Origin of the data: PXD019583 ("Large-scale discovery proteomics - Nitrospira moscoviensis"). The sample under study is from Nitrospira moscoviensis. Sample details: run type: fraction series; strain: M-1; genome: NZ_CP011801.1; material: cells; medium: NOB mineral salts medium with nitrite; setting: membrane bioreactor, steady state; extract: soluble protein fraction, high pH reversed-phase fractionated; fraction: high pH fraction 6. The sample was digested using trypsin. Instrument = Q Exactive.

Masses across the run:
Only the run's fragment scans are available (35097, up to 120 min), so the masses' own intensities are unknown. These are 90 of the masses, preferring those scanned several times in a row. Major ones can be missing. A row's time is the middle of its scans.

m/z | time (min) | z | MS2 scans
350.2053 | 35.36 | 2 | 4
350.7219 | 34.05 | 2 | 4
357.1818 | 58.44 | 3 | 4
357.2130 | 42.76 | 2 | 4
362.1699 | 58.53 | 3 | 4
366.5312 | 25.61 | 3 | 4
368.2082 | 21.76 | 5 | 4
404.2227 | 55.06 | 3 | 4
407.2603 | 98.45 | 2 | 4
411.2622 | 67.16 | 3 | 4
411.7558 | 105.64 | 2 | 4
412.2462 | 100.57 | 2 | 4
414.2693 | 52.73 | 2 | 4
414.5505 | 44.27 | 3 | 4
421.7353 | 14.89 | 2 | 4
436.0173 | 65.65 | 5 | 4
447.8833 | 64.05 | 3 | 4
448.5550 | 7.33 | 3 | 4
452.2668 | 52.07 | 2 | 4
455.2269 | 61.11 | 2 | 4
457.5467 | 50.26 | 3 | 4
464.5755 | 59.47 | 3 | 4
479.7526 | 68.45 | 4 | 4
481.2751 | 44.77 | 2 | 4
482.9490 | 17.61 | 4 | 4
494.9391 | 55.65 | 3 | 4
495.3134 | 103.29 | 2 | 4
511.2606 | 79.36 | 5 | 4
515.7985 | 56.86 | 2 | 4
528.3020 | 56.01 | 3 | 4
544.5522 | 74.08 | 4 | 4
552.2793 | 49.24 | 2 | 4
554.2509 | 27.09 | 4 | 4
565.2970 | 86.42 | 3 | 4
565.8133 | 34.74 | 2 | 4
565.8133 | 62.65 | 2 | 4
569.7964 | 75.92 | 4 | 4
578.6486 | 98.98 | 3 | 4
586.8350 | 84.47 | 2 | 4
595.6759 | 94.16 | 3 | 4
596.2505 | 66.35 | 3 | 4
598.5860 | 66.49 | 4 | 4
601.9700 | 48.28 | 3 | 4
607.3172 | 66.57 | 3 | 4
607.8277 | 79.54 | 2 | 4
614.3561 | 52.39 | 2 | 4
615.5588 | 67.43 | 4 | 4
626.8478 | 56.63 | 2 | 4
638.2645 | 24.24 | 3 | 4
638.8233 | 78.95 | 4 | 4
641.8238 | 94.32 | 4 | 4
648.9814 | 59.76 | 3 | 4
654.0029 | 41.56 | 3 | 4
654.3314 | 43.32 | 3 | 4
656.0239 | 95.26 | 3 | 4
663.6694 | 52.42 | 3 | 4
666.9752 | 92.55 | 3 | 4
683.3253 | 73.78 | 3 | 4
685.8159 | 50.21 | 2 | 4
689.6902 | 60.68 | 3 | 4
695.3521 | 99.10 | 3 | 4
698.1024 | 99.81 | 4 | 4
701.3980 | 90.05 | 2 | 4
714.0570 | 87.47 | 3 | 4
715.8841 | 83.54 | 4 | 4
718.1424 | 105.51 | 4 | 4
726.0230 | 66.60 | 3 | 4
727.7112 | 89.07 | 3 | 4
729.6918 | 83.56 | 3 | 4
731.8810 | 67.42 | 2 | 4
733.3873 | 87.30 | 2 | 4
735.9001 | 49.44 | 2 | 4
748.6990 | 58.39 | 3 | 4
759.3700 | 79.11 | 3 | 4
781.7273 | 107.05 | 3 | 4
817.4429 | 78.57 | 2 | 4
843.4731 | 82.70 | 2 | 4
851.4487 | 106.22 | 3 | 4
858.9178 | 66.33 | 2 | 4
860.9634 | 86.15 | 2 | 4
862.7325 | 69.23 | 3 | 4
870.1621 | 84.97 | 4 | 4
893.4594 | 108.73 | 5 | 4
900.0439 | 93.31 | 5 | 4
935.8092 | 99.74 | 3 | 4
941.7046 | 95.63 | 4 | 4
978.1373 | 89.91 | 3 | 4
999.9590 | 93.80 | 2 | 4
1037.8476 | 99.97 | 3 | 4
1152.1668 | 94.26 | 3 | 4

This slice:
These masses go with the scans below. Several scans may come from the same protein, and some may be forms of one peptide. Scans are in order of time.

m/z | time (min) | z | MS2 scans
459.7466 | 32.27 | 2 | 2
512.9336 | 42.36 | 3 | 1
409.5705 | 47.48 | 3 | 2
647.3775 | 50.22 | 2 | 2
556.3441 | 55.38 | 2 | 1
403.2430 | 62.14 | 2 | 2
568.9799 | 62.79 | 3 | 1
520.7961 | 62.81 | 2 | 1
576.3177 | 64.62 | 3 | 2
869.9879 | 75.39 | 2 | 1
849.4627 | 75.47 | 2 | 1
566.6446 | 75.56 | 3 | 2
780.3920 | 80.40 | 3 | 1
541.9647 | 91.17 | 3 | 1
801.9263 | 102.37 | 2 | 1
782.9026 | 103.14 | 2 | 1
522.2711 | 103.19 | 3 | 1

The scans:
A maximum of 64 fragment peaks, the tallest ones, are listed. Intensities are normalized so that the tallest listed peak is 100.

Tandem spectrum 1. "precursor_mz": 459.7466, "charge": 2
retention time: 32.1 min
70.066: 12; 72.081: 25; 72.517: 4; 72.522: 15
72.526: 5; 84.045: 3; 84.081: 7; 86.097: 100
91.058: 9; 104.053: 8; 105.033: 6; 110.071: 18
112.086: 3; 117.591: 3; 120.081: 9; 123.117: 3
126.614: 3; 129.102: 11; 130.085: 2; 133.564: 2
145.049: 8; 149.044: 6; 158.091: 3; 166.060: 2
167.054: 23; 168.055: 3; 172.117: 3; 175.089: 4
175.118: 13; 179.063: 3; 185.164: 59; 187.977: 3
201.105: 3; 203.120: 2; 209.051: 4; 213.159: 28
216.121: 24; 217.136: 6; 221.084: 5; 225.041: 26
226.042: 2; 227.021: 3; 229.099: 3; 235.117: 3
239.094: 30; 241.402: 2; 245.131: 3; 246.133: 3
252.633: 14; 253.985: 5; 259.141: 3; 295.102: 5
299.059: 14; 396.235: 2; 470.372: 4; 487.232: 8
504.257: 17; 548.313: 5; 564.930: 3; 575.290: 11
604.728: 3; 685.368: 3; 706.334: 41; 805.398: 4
Likeliest peptide: IVMAPMTR - confident, 99%
Protein: N-ethylmaleimide reductase (nemA, A0A0K2G676)
Matched peaks: 70.066 is P immonium; 72.081 is V immonium; 86.097 is L/I immonium; 104.053 is M immonium; 112.086 is R-NH3 immonium; 158.091 is y1-NH3; 175.118 is y1; 185.164 is a2; 201.105 is internal PM-CO; 213.159 is b2; 229.099 is internal PM; 252.633 is y4++; 259.141 is y2-NH3; 487.232 is y4-NH3; 504.257 is y4; 575.290 is y5; 706.334 is y6; 805.398 is y7

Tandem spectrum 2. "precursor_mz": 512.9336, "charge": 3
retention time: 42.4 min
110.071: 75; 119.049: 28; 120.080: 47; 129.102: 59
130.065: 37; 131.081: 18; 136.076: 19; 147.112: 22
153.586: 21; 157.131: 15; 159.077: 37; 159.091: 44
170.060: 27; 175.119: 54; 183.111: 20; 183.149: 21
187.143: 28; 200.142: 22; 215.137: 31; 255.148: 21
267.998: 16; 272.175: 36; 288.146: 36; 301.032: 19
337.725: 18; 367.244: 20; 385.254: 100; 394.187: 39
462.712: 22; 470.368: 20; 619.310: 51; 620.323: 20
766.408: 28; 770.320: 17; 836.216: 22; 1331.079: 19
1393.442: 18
Likeliest peptide: WLTLVHPDDRER - probable, 90%
Protein: histidine kinase (NITMOv2_2688, A0A0K2GDR7)
Matched peaks: 110.071 is H immonium; 159.091 is W immonium; 175.119 is y1; 272.175 is a2; 288.146 is y4++; 394.187 is y6++; 462.712 is y7++; 619.310 is y10++

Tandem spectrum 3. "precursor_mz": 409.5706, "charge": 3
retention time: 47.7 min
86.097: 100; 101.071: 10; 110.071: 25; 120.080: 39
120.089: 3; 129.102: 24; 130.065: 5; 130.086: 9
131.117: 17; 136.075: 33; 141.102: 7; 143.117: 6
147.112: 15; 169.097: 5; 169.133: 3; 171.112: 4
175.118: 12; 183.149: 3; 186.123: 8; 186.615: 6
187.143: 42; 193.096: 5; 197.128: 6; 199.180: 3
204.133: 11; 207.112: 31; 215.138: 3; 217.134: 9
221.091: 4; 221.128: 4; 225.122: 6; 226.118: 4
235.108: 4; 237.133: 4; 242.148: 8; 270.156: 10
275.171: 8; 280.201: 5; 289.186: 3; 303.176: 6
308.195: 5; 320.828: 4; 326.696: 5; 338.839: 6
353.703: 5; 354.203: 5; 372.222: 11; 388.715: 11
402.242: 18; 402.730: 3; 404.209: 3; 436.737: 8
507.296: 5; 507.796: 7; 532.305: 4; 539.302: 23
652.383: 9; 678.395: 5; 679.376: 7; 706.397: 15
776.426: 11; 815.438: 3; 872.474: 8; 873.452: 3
Likeliest peptide: LQLGYLHVQR - confident, 99%
Protein: N-ethylmaleimide reductase (nemA, A0A0K2G676)
Matched peaks: 86.097 is L/I immonium; 101.071 is Q immonium; 110.071 is H immonium; 136.075 is Y immonium; 175.118 is y1; 225.122 is b2-NH3; 242.148 is b2; 270.156 is y4++; 303.176 is y2; 326.696 is y5++; 402.242 is y3; 436.737 is y7++; 539.302 is y4; 652.383 is y5; 815.438 is y6; 872.474 is y7

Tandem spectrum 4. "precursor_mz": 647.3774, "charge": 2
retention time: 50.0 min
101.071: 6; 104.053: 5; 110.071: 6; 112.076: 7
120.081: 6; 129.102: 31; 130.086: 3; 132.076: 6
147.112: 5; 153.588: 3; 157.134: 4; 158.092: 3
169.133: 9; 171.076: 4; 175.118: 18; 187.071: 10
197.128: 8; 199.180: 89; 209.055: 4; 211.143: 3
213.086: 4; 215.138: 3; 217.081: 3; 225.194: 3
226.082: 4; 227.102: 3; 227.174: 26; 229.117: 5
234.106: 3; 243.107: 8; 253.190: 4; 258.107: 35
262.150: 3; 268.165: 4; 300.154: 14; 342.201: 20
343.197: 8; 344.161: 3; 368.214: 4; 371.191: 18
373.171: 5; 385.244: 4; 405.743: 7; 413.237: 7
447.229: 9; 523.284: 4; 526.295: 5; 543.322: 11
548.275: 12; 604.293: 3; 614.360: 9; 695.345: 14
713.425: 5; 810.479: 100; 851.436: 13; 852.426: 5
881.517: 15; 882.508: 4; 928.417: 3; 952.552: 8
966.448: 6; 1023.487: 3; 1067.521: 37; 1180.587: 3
Likeliest peptide: LIDAAPVAPSAIR - confident, 99%
Protein: N-ethylmaleimide reductase (nemA, A0A0K2G676)
Matched peaks: 158.092 is y1-NH3; 169.133 is internal PV-CO; 175.118 is y1; 187.071 is internal DA; 197.128 is internal PV; 199.180 is a2; 227.174 is b2; 229.117 is internal ID; 258.107 is internal DAA; 268.165 is internal APV; 300.154 is internal IDA; 342.201 is b3; 371.191 is internal IDAA; 385.244 is a4; 405.743 is y8++; 413.237 is b4; 523.284 is internal PVAPSA; 526.295 is y5-NH3; 543.322 is y5; 614.360 is y6; 713.425 is y7; 810.479 is y8; 881.517 is y9; 952.552 is y10

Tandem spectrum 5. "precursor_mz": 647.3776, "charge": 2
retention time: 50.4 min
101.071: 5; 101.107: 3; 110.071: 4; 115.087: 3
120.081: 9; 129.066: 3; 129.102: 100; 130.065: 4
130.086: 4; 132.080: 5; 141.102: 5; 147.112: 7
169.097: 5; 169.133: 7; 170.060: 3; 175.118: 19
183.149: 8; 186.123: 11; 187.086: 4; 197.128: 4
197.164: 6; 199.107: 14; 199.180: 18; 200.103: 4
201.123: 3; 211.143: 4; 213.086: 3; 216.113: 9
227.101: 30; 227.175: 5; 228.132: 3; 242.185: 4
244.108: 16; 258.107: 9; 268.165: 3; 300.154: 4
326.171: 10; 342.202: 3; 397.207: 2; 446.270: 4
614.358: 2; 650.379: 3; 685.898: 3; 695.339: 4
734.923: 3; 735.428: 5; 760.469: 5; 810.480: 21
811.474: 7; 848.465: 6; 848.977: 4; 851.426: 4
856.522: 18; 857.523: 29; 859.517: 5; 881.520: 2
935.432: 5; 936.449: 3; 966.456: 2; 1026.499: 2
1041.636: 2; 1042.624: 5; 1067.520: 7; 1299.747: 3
Same precursor as scan 4 and at about the same time. The peaks in common include scan 4's b2, b3, y1, y6, y8 and y9.
Likeliest peptide: LIDAAPVAPSAIR - probable, 90%
Protein: N-ethylmaleimide reductase (nemA, A0A0K2G676)
Matched peaks: 175.118 is y1; 199.180 is a2; 227.175 is b2; 342.202 is b3; 446.270 is y4; 614.358 is y6; 810.480 is y8; 881.520 is y9

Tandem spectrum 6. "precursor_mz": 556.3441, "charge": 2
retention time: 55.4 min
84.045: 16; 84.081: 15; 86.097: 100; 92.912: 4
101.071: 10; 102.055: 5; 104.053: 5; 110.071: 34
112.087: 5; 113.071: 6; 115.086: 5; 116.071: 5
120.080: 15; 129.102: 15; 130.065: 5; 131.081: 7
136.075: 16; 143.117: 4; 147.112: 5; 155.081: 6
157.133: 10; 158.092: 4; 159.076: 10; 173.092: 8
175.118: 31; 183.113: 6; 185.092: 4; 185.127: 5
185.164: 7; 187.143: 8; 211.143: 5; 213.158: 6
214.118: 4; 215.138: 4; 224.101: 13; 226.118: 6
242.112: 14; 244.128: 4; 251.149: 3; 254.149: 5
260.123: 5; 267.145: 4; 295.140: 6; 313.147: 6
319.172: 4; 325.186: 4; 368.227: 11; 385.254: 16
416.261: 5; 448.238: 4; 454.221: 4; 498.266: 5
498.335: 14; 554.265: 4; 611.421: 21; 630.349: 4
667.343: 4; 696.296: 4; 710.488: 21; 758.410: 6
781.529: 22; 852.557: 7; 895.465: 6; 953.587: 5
Likeliest peptide: GTTAAVLLPLR - confident, 99%
Protein: histidine kinase (NITMOv2_2688, A0A0K2GDR7)
Matched peaks: 86.097 is L/I immonium; 112.087 is R-NH3 immonium; 131.081 is a2; 155.081 is internal TA-H2O; 158.092 is y1-NH3; 159.076 is b2; 173.092 is internal TA; 175.118 is y1; 185.164 is internal VL-CO; 211.143 is internal LP; 213.158 is internal VL; 226.118 is internal TAA-H2O; 242.112 is b3-H2O; 244.128 is internal TAA; 260.123 is b3; 313.147 is b4-H2O; 368.227 is y3-NH3; 385.254 is y3; 498.335 is y4; 611.421 is y5; 710.488 is y6; 781.529 is y7; 852.557 is y8

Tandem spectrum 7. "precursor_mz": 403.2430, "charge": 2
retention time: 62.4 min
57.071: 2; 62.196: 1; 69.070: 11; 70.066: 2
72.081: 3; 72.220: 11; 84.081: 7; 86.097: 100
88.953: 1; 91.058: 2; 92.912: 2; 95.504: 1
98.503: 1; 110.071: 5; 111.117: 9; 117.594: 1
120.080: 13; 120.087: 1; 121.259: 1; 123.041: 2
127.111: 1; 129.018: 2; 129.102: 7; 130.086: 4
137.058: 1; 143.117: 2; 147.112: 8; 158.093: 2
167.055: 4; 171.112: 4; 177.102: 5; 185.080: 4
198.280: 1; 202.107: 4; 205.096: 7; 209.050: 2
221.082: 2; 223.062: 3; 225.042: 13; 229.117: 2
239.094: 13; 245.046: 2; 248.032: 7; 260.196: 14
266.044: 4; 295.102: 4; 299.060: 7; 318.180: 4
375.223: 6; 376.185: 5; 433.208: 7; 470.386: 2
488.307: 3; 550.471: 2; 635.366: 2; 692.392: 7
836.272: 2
Likeliest peptide: IGFLDLK - confident, 99%
Protein: N-ethylmaleimide reductase (nemA, A0A0K2G676)
Matched peaks: 84.081 is K-NH3 immonium; 86.097 is L/I immonium; 120.080 is F immonium; 129.102 is y1-H2O; 130.086 is y1-NH3; 143.117 is a2; 147.112 is y1; 171.112 is b2; 177.102 is internal GF-CO; 205.096 is internal GF; 229.117 is internal LD; 260.196 is y2; 318.180 is b3; 375.223 is y3; 376.185 is internal FLD; 433.208 is internal GFLD; 488.307 is y4; 635.366 is y5; 692.392 is y6

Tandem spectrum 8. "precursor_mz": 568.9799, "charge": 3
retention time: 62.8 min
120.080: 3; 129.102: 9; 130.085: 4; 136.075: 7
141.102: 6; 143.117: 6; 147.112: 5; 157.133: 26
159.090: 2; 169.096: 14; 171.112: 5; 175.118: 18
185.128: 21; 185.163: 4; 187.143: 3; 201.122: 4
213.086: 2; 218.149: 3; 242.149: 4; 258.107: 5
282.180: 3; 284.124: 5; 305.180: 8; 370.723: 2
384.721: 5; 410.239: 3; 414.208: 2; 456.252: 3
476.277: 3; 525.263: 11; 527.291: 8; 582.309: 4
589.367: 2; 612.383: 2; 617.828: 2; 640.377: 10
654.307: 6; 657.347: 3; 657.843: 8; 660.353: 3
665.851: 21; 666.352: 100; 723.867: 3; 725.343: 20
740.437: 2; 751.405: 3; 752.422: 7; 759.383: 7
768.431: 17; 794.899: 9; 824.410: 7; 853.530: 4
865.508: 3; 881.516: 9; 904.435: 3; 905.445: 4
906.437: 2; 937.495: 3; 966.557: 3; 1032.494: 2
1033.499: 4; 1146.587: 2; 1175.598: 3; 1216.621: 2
Likeliest peptide: QREILQLVAEGYSAK - confident, 99%
Protein: Response regulator, LuxR family (NITMOv2_4038, A0A0K2GIJ7)
Matched peaks: 129.102 is y1-H2O; 130.085 is y1-NH3; 136.075 is Y immonium; 147.112 is y1; 201.122 is y2-NH3; 218.149 is y2; 258.107 is internal AEG; 305.180 is y3; 384.721 is b6++; 414.208 is b3; 525.263 is y5; 527.291 is b4; 612.383 is a5; 640.377 is b5; 654.307 is y6; 725.343 is y7; 740.437 is a6; 751.405 is b6-NH3; 768.431 is b6; 824.410 is y8; 881.516 is b7; 937.495 is y9
Likely co-fragmented peptide: AVTLYLSTLR, charge 2, m/z 568.83; its peaks: 171.112 is b2; 175.118 is y1; 476.277 is y4; 589.367 is y5; 752.422 is y6; 865.508 is y7; 966.557 is y8

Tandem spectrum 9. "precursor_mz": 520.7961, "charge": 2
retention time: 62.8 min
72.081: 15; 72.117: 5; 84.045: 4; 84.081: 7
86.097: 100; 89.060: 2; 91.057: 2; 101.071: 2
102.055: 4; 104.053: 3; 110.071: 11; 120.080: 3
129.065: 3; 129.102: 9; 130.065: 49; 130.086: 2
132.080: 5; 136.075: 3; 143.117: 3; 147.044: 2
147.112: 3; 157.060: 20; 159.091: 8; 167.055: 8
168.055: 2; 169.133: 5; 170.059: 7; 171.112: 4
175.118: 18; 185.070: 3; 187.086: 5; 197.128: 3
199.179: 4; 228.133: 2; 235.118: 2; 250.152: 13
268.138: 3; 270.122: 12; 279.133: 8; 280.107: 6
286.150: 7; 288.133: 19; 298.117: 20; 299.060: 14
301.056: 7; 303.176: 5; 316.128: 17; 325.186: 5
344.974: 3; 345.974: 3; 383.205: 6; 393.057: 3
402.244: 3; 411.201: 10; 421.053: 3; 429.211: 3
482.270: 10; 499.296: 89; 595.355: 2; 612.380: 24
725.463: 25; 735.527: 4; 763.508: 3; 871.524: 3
Likeliest peptide: EWLLPVQR - confident, 99%
Protein: Cytidylate kinase (cmk, A0A0K2G758)
Matched peaks: 72.081 is V immonium; 84.045 is E-H2O immonium; 86.097 is L/I immonium; 101.071 is Q immonium; 102.055 is a1; 159.091 is W immonium; 169.133 is internal PV-CO; 175.118 is y1; 197.128 is internal PV; 228.133 is internal VQ; 250.152 is y4++; 286.150 is y2-NH3; 288.133 is a2; 298.117 is b2-H2O; 303.176 is y2; 316.128 is b2; 325.186 is internal PVQ; 402.244 is y3; 411.201 is b3-H2O; 429.211 is b3; 482.270 is y4-NH3; 499.296 is y4; 595.355 is y5-NH3; 612.380 is y5; 725.463 is y6

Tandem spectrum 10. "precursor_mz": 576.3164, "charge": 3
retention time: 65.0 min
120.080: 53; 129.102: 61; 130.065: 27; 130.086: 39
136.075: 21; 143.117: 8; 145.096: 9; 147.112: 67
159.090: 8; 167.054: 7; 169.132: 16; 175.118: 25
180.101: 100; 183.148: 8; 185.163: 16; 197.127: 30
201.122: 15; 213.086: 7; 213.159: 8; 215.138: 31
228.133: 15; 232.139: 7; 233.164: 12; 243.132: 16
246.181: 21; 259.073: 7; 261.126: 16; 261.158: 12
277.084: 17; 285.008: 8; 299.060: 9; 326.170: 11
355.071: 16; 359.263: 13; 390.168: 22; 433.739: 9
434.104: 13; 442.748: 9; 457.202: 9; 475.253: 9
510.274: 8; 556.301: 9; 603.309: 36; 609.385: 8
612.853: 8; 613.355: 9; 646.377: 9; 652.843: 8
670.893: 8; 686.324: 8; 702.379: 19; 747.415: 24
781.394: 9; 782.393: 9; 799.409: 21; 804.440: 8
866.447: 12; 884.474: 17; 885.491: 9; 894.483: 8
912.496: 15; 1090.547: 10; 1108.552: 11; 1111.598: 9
Likeliest peptide: IM[Oxidation]ELLNLHTTADLVK - confident, 99%
Protein: Response regulator, LuxR family (NITMOv2_4038, A0A0K2GIJ7)
Matched peaks: 129.102 is y1-H2O; 130.086 is y1-NH3; 147.112 is y1; 197.127 is b2-CH4SO; 246.181 is y2; 261.126 is b2; 326.170 is b3-CH4SO; 359.263 is y3; 390.168 is b3; 433.739 is y8-H2O++; 442.748 is y8++; 556.301 is y10++; 612.853 is y11++; 613.355 is y11++ isotope; 646.377 is y6; 747.415 is y7; 782.393 is b14-NH3++; 884.474 is y8; 1111.598 is y10

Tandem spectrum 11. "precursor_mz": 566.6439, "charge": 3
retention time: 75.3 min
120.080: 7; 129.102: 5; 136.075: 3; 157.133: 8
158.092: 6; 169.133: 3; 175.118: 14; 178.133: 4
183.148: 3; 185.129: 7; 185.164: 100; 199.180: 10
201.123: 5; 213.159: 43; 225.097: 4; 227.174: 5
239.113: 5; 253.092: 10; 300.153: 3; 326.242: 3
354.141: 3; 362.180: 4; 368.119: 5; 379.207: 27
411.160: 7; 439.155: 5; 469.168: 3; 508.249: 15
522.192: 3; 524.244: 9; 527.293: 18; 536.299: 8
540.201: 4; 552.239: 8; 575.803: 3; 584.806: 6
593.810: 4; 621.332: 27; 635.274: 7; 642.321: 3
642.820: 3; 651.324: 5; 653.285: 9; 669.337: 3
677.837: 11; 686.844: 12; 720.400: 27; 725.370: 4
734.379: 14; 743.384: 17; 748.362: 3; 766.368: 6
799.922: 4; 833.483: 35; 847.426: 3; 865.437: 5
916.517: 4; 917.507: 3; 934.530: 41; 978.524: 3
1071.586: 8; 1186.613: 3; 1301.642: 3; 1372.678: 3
Likeliest peptide: VLLADDHTLVLEGFR - confident, 99%
Protein: Response regulator, LuxR family (NITMOv2_4038, A0A0K2GIJ7)
Matched peaks: 120.080 is F immonium; 157.133 is internal LA-CO; 158.092 is y1-NH3; 175.118 is y1; 185.129 is internal LA; 185.164 is a2; 199.180 is internal LL-CO; 213.159 is b2; 225.097 is internal DH-CO; 227.174 is internal LL; 239.113 is internal HT; 253.092 is internal DH; 300.153 is internal LAD; 326.242 is b3; 354.141 is internal DHT; 362.180 is y3-NH3; 368.119 is internal DDH; 379.207 is y3; 439.155 is internal ADDH; 469.168 is internal DDHT; 508.249 is y4; 527.293 is y9-H2O++; 536.299 is y9++; 584.806 is y10-H2O++; 593.810 is y10++; 621.332 is y5; 642.321 is y11-H2O++; 642.820 is y11-H2O++ isotope; 651.324 is y11++; 677.837 is y12-H2O++; 686.844 is y12++; 720.400 is y6; 734.379 is y13-H2O++; 743.384 is y13++; 799.922 is y14++; 833.483 is y7; 847.426 is b8-H2O; 865.437 is b8; 916.517 is y8-H2O; 917.507 is y8-NH3; 934.530 is y8; 978.524 is b9; 1071.586 is y9; 1186.613 is y10; 1301.642 is y11; 1372.678 is y12

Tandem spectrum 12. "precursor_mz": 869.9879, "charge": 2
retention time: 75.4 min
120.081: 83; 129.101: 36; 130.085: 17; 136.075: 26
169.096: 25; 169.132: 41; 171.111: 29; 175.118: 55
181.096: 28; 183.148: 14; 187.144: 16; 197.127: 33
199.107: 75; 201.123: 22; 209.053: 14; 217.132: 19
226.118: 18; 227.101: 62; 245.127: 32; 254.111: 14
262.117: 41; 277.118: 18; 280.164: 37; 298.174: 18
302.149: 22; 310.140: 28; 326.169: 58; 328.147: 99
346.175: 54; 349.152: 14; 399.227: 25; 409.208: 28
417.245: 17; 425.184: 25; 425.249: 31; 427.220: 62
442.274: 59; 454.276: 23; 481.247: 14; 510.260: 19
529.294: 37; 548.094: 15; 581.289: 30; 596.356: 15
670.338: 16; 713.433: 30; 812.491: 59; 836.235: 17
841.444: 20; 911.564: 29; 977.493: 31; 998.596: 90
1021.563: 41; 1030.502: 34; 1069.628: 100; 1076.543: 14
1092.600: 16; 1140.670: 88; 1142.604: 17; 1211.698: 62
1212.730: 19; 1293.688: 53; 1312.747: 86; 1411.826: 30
Likeliest peptide: TPEVTAAASVVSAIPAVR - confident, 99%
Protein: Cytidylate kinase (cmk, A0A0K2G758)
Matched peaks: 169.096 is internal PA; 171.111 is a2; 175.118 is y1; 181.096 is b2-H2O; 199.107 is b2; 201.123 is internal VT; 227.101 is internal PE; 310.140 is b3-H2O; 326.169 is internal PEV; 328.147 is b3; 409.208 is b4-H2O; 425.249 is y4-NH3; 427.220 is b4; 442.274 is y4; 510.260 is b5-H2O; 581.289 is b6-H2O; 670.338 is b7; 713.433 is y7; 812.491 is y8; 911.564 is y9; 998.596 is y10; 1069.628 is y11; 1140.670 is y12; 1211.698 is y13; 1312.747 is y14; 1411.826 is y15

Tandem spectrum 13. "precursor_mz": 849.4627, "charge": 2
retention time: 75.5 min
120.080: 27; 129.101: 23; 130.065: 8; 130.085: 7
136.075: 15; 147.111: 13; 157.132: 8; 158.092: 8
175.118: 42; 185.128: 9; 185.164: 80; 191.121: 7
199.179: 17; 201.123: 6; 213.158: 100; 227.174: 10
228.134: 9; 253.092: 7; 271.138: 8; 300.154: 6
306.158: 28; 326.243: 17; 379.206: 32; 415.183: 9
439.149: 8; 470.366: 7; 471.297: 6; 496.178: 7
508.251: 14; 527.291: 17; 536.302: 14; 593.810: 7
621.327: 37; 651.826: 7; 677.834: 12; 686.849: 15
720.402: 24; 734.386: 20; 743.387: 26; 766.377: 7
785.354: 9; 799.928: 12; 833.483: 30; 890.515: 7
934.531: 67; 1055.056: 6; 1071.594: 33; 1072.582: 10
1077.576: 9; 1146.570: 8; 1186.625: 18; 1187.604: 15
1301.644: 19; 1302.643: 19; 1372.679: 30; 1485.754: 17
Same neutral mass as scan 11, in a different charge state and at about the same time. Recurring here: that scan's y9++, y10, y10++, y11, y12, y12++, y13++ and y14++.
Likeliest peptide: VLLADDHTLVLEGFR - confident, 99%
Protein: Response regulator, LuxR family (NITMOv2_4038, A0A0K2GIJ7)
Matched peaks: 120.080 is F immonium; 157.132 is internal LA-CO; 158.092 is y1-NH3; 175.118 is y1; 185.128 is internal LA; 185.164 is a2; 199.179 is internal LL-CO; 213.158 is b2; 227.174 is internal LL; 253.092 is internal DH; 300.154 is internal LAD; 326.243 is b3; 379.206 is y3; 415.183 is internal LADD; 508.251 is y4; 527.291 is y9-H2O++; 536.302 is y9++; 593.810 is y10++; 621.327 is y5; 677.834 is y12-H2O++; 686.849 is y12++; 720.402 is y6; 734.386 is y13-H2O++; 743.387 is y13++; 799.928 is y14++; 833.483 is y7; 934.531 is y8; 1071.594 is y9; 1077.576 is b10; 1186.625 is y10; 1301.644 is y11; 1302.643 is y11 isotope; 1372.679 is y12; 1485.754 is y13

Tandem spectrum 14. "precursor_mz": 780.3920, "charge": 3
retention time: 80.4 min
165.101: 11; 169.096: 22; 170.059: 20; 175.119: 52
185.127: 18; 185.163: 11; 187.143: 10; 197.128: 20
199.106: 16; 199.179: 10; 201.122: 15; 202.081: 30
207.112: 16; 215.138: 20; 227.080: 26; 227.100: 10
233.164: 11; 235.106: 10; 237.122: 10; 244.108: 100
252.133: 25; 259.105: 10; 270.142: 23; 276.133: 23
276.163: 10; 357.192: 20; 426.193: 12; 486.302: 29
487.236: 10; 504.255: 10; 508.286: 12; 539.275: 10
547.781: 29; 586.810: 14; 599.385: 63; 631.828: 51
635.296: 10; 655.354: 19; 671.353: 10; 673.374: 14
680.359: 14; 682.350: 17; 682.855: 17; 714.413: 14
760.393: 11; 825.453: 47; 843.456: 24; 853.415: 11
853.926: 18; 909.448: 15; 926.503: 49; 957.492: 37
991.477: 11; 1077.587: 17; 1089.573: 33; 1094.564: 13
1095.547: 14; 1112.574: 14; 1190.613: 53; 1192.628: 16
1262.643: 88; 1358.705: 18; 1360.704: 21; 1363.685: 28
Likeliest peptide: WGIFQADGVTPAHNEDLPLTR with an M+2 precursor - confident, 98%
Protein: histidine kinase (NITMOv2_2688, A0A0K2GDR7)
Matched peaks: 169.096 is internal PA; 175.119 is y1; 187.143 is internal LT-CO; 197.128 is internal LT-H2O; 199.106 is internal TP; 201.122 is internal VT; 215.138 is internal LT; 244.108 is b2; 252.133 is internal TPA-H2O; 270.142 is internal TPA; 276.133 is internal FQ; 276.163 is y2; 357.192 is b3; 486.302 is y4; 504.255 is b4; 539.275 is y9-NH3++; 547.781 is y9++; 599.385 is y5; 631.828 is y11++; 682.350 is y12++; 682.855 is y12++ isotope; 714.413 is y6; 760.393 is y14++; 825.453 is y7-H2O; 843.456 is y7; 957.492 is y8; 1094.564 is y9; 1262.643 is y11; 1363.685 is y12

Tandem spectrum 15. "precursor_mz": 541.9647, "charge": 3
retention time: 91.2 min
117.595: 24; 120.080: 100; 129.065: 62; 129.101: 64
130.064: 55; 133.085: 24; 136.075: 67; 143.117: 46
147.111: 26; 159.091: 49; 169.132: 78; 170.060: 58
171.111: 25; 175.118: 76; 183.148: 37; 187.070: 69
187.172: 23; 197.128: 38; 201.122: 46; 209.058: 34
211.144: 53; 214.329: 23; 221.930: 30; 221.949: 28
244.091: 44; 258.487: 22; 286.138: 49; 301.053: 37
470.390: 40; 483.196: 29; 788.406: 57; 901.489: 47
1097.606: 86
Likeliest peptide: GADAVIPVLEAYLHR - probable, 90%
Protein: nicotinamidase (pncA, A0A0K2GGY0)
Matched peaks: 129.065 is b2; 136.075 is Y immonium; 175.118 is y1; 244.091 is b3; 286.138 is internal DAV; 788.406 is y6; 901.489 is y7; 1097.606 is y9

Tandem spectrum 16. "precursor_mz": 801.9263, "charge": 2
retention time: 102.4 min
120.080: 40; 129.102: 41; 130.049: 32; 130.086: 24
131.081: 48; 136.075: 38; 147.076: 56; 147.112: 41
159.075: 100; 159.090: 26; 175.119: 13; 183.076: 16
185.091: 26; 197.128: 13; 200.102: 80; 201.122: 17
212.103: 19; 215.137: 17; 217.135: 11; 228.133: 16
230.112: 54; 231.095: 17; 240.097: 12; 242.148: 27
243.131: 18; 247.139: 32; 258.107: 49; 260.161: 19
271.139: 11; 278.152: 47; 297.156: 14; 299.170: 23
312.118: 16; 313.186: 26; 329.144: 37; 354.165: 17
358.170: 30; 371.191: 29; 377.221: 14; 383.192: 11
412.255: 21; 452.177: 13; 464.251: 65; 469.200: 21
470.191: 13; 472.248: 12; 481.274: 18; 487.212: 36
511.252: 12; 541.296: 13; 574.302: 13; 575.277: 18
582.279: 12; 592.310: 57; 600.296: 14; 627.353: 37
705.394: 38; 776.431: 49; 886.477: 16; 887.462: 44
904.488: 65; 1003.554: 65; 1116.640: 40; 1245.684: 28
Likeliest peptide: SAAQELVQAIQSVMK - confident, 99%
Protein: Response regulator, LuxR family (NITMOv2_4038, A0A0K2GIJ7)
Matched peaks: 129.102 is y1-H2O; 130.086 is y1-NH3; 131.081 is a2; 147.112 is y1; 159.075 is b2; 200.102 is internal AQ; 212.103 is b3-H2O; 215.137 is internal EL-CO; 228.133 is internal VQ; 230.112 is b3; 240.097 is internal QE-H2O; 242.148 is internal IQ; 243.131 is internal EL; 258.107 is internal QE; 271.139 is internal AAQ; 278.152 is y2; 299.170 is internal VQA; 313.186 is internal QAI; 329.144 is internal AQE; 358.170 is b4; 371.191 is internal QEL; 377.221 is y3; 412.255 is internal LVQA; 464.251 is y4; 469.200 is b5-H2O; 487.212 is b5; 574.302 is y5-H2O; 592.310 is y5; 600.296 is b6; 705.394 is y6; 776.431 is y7; 886.477 is y8-H2O; 887.462 is y8-NH3; 904.488 is y8; 1003.554 is y9; 1116.640 is y10; 1245.684 is y11

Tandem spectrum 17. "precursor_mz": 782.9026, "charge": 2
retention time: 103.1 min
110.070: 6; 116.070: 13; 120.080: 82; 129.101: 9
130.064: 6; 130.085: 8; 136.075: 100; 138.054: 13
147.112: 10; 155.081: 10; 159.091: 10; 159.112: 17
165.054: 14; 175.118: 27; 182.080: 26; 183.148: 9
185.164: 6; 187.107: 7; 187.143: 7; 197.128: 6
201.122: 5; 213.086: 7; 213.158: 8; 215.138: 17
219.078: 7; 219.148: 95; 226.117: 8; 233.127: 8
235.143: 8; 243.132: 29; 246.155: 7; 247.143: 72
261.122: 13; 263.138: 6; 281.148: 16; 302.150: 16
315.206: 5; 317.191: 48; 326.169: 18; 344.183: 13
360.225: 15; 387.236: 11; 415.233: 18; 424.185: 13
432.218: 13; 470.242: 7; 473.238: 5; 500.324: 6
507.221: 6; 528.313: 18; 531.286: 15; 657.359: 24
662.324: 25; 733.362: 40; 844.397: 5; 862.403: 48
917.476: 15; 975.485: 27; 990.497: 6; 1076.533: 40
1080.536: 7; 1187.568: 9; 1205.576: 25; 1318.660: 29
Likeliest peptide: FVLETLEAMVDAAR - confident, 99%
Protein: N-ethylmaleimide reductase (nemA, A0A0K2G676)
Matched peaks: 120.080 is F immonium; 175.118 is y1; 185.164 is internal VL-CO; 187.143 is internal TL-CO; 197.128 is internal TL-H2O; 213.158 is internal VL; 215.138 is internal TL; 219.148 is a2; 243.132 is internal LE; 246.155 is y2; 247.143 is b2; 302.150 is internal AMV; 317.191 is y3; 360.225 is b3; 432.218 is y4; 531.286 is y5; 662.324 is y6; 733.362 is y7; 844.397 is y8-H2O; 862.403 is y8; 975.485 is y9; 1076.533 is y10; 1187.568 is y11-H2O; 1205.576 is y11; 1318.660 is y12

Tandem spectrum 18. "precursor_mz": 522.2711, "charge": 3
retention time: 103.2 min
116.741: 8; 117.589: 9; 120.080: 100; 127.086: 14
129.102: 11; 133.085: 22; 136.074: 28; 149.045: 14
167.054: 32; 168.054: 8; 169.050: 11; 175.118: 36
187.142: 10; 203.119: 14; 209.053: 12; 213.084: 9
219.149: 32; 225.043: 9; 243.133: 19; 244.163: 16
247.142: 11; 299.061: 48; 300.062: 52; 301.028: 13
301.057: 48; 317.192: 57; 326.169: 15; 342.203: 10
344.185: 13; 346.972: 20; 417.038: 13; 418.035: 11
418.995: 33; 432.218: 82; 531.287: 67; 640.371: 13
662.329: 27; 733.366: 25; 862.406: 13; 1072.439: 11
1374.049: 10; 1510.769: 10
Same neutral mass as scan 17, at another charge and at about the same time. The peaks in common include that scan's b2, y1, y3, y4, y5, y6, y7 and y8.
Likeliest peptide: FVLETLEAMVDAAR - confident, 99%
Protein: N-ethylmaleimide reductase (nemA, A0A0K2G676)
Matched peaks: 120.080 is F immonium; 175.118 is y1; 219.149 is a2; 243.133 is internal LE; 247.142 is b2; 317.192 is y3; 342.203 is internal VLE; 432.218 is y4; 531.287 is y5; 662.329 is y6; 733.366 is y7; 862.406 is y8

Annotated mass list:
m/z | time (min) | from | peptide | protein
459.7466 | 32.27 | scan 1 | IVMAPMTR | nemA
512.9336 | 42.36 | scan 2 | WLTLVHPDDRER | histidine kinase (A0A0K2GDR7)
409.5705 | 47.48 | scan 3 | LQLGYLHVQR | nemA
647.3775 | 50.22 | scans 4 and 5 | LIDAAPVAPSAIR | nemA
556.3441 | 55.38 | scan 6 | GTTAAVLLPLR | histidine kinase (A0A0K2GDR7)
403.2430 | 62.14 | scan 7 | IGFLDLK | nemA
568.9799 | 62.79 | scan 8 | QREILQLVAEGYSAK | Response regulator, LuxR family (A0A0K2GIJ7)
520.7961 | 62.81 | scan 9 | EWLLPVQR | cmk
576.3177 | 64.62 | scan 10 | IM[Oxidation]ELLNLHTTADLVK | Response regulator, LuxR family (A0A0K2GIJ7)
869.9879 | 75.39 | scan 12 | TPEVTAAASVVSAIPAVR | cmk
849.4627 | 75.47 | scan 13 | VLLADDHTLVLEGFR | Response regulator, LuxR family (A0A0K2GIJ7)
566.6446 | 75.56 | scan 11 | VLLADDHTLVLEGFR | Response regulator, LuxR family (A0A0K2GIJ7)
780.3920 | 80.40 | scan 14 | WGIFQADGVTPAHNEDLPLTR with an M+2 precursor | histidine kinase (A0A0K2GDR7)
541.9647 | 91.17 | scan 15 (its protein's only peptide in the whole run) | GADAVIPVLEAYLHR | pncA (rests on one peptide)
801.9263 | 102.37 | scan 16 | SAAQELVQAIQSVMK | Response regulator, LuxR family (A0A0K2GIJ7)
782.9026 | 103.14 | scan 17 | FVLETLEAMVDAAR | nemA
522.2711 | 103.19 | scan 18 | FVLETLEAMVDAAR | nemA

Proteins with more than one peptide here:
- Scans 1, 3, 4, 5, 7, 17 and 18: 5 peptides of N-ethylmaleimide reductase (nemA, A0A0K2G676). These scans cover residues 12-18, 21-28, 114-126, 209-222 and 259-268 of its 363 residues.
- Scans 2, 6 and 14: 3 peptides of histidine kinase (NITMOv2_2688, A0A0K2GDR7). These scans cover residues 449-460, 584-604 and 907-917 of its 939 residues.
- Scans 8, 10, 11, 13 and 16: 4 peptides of Response regulator, LuxR family (NITMOv2_4038, A0A0K2GIJ7). These scans cover residues 6-20, 106-120, 155-169 and 189-203 of its 214 residues.
- Scans 9 and 12: 2 peptides of Cytidylate kinase (cmk, A0A0K2G758). These scans cover residues 92-117 of its 223 residues.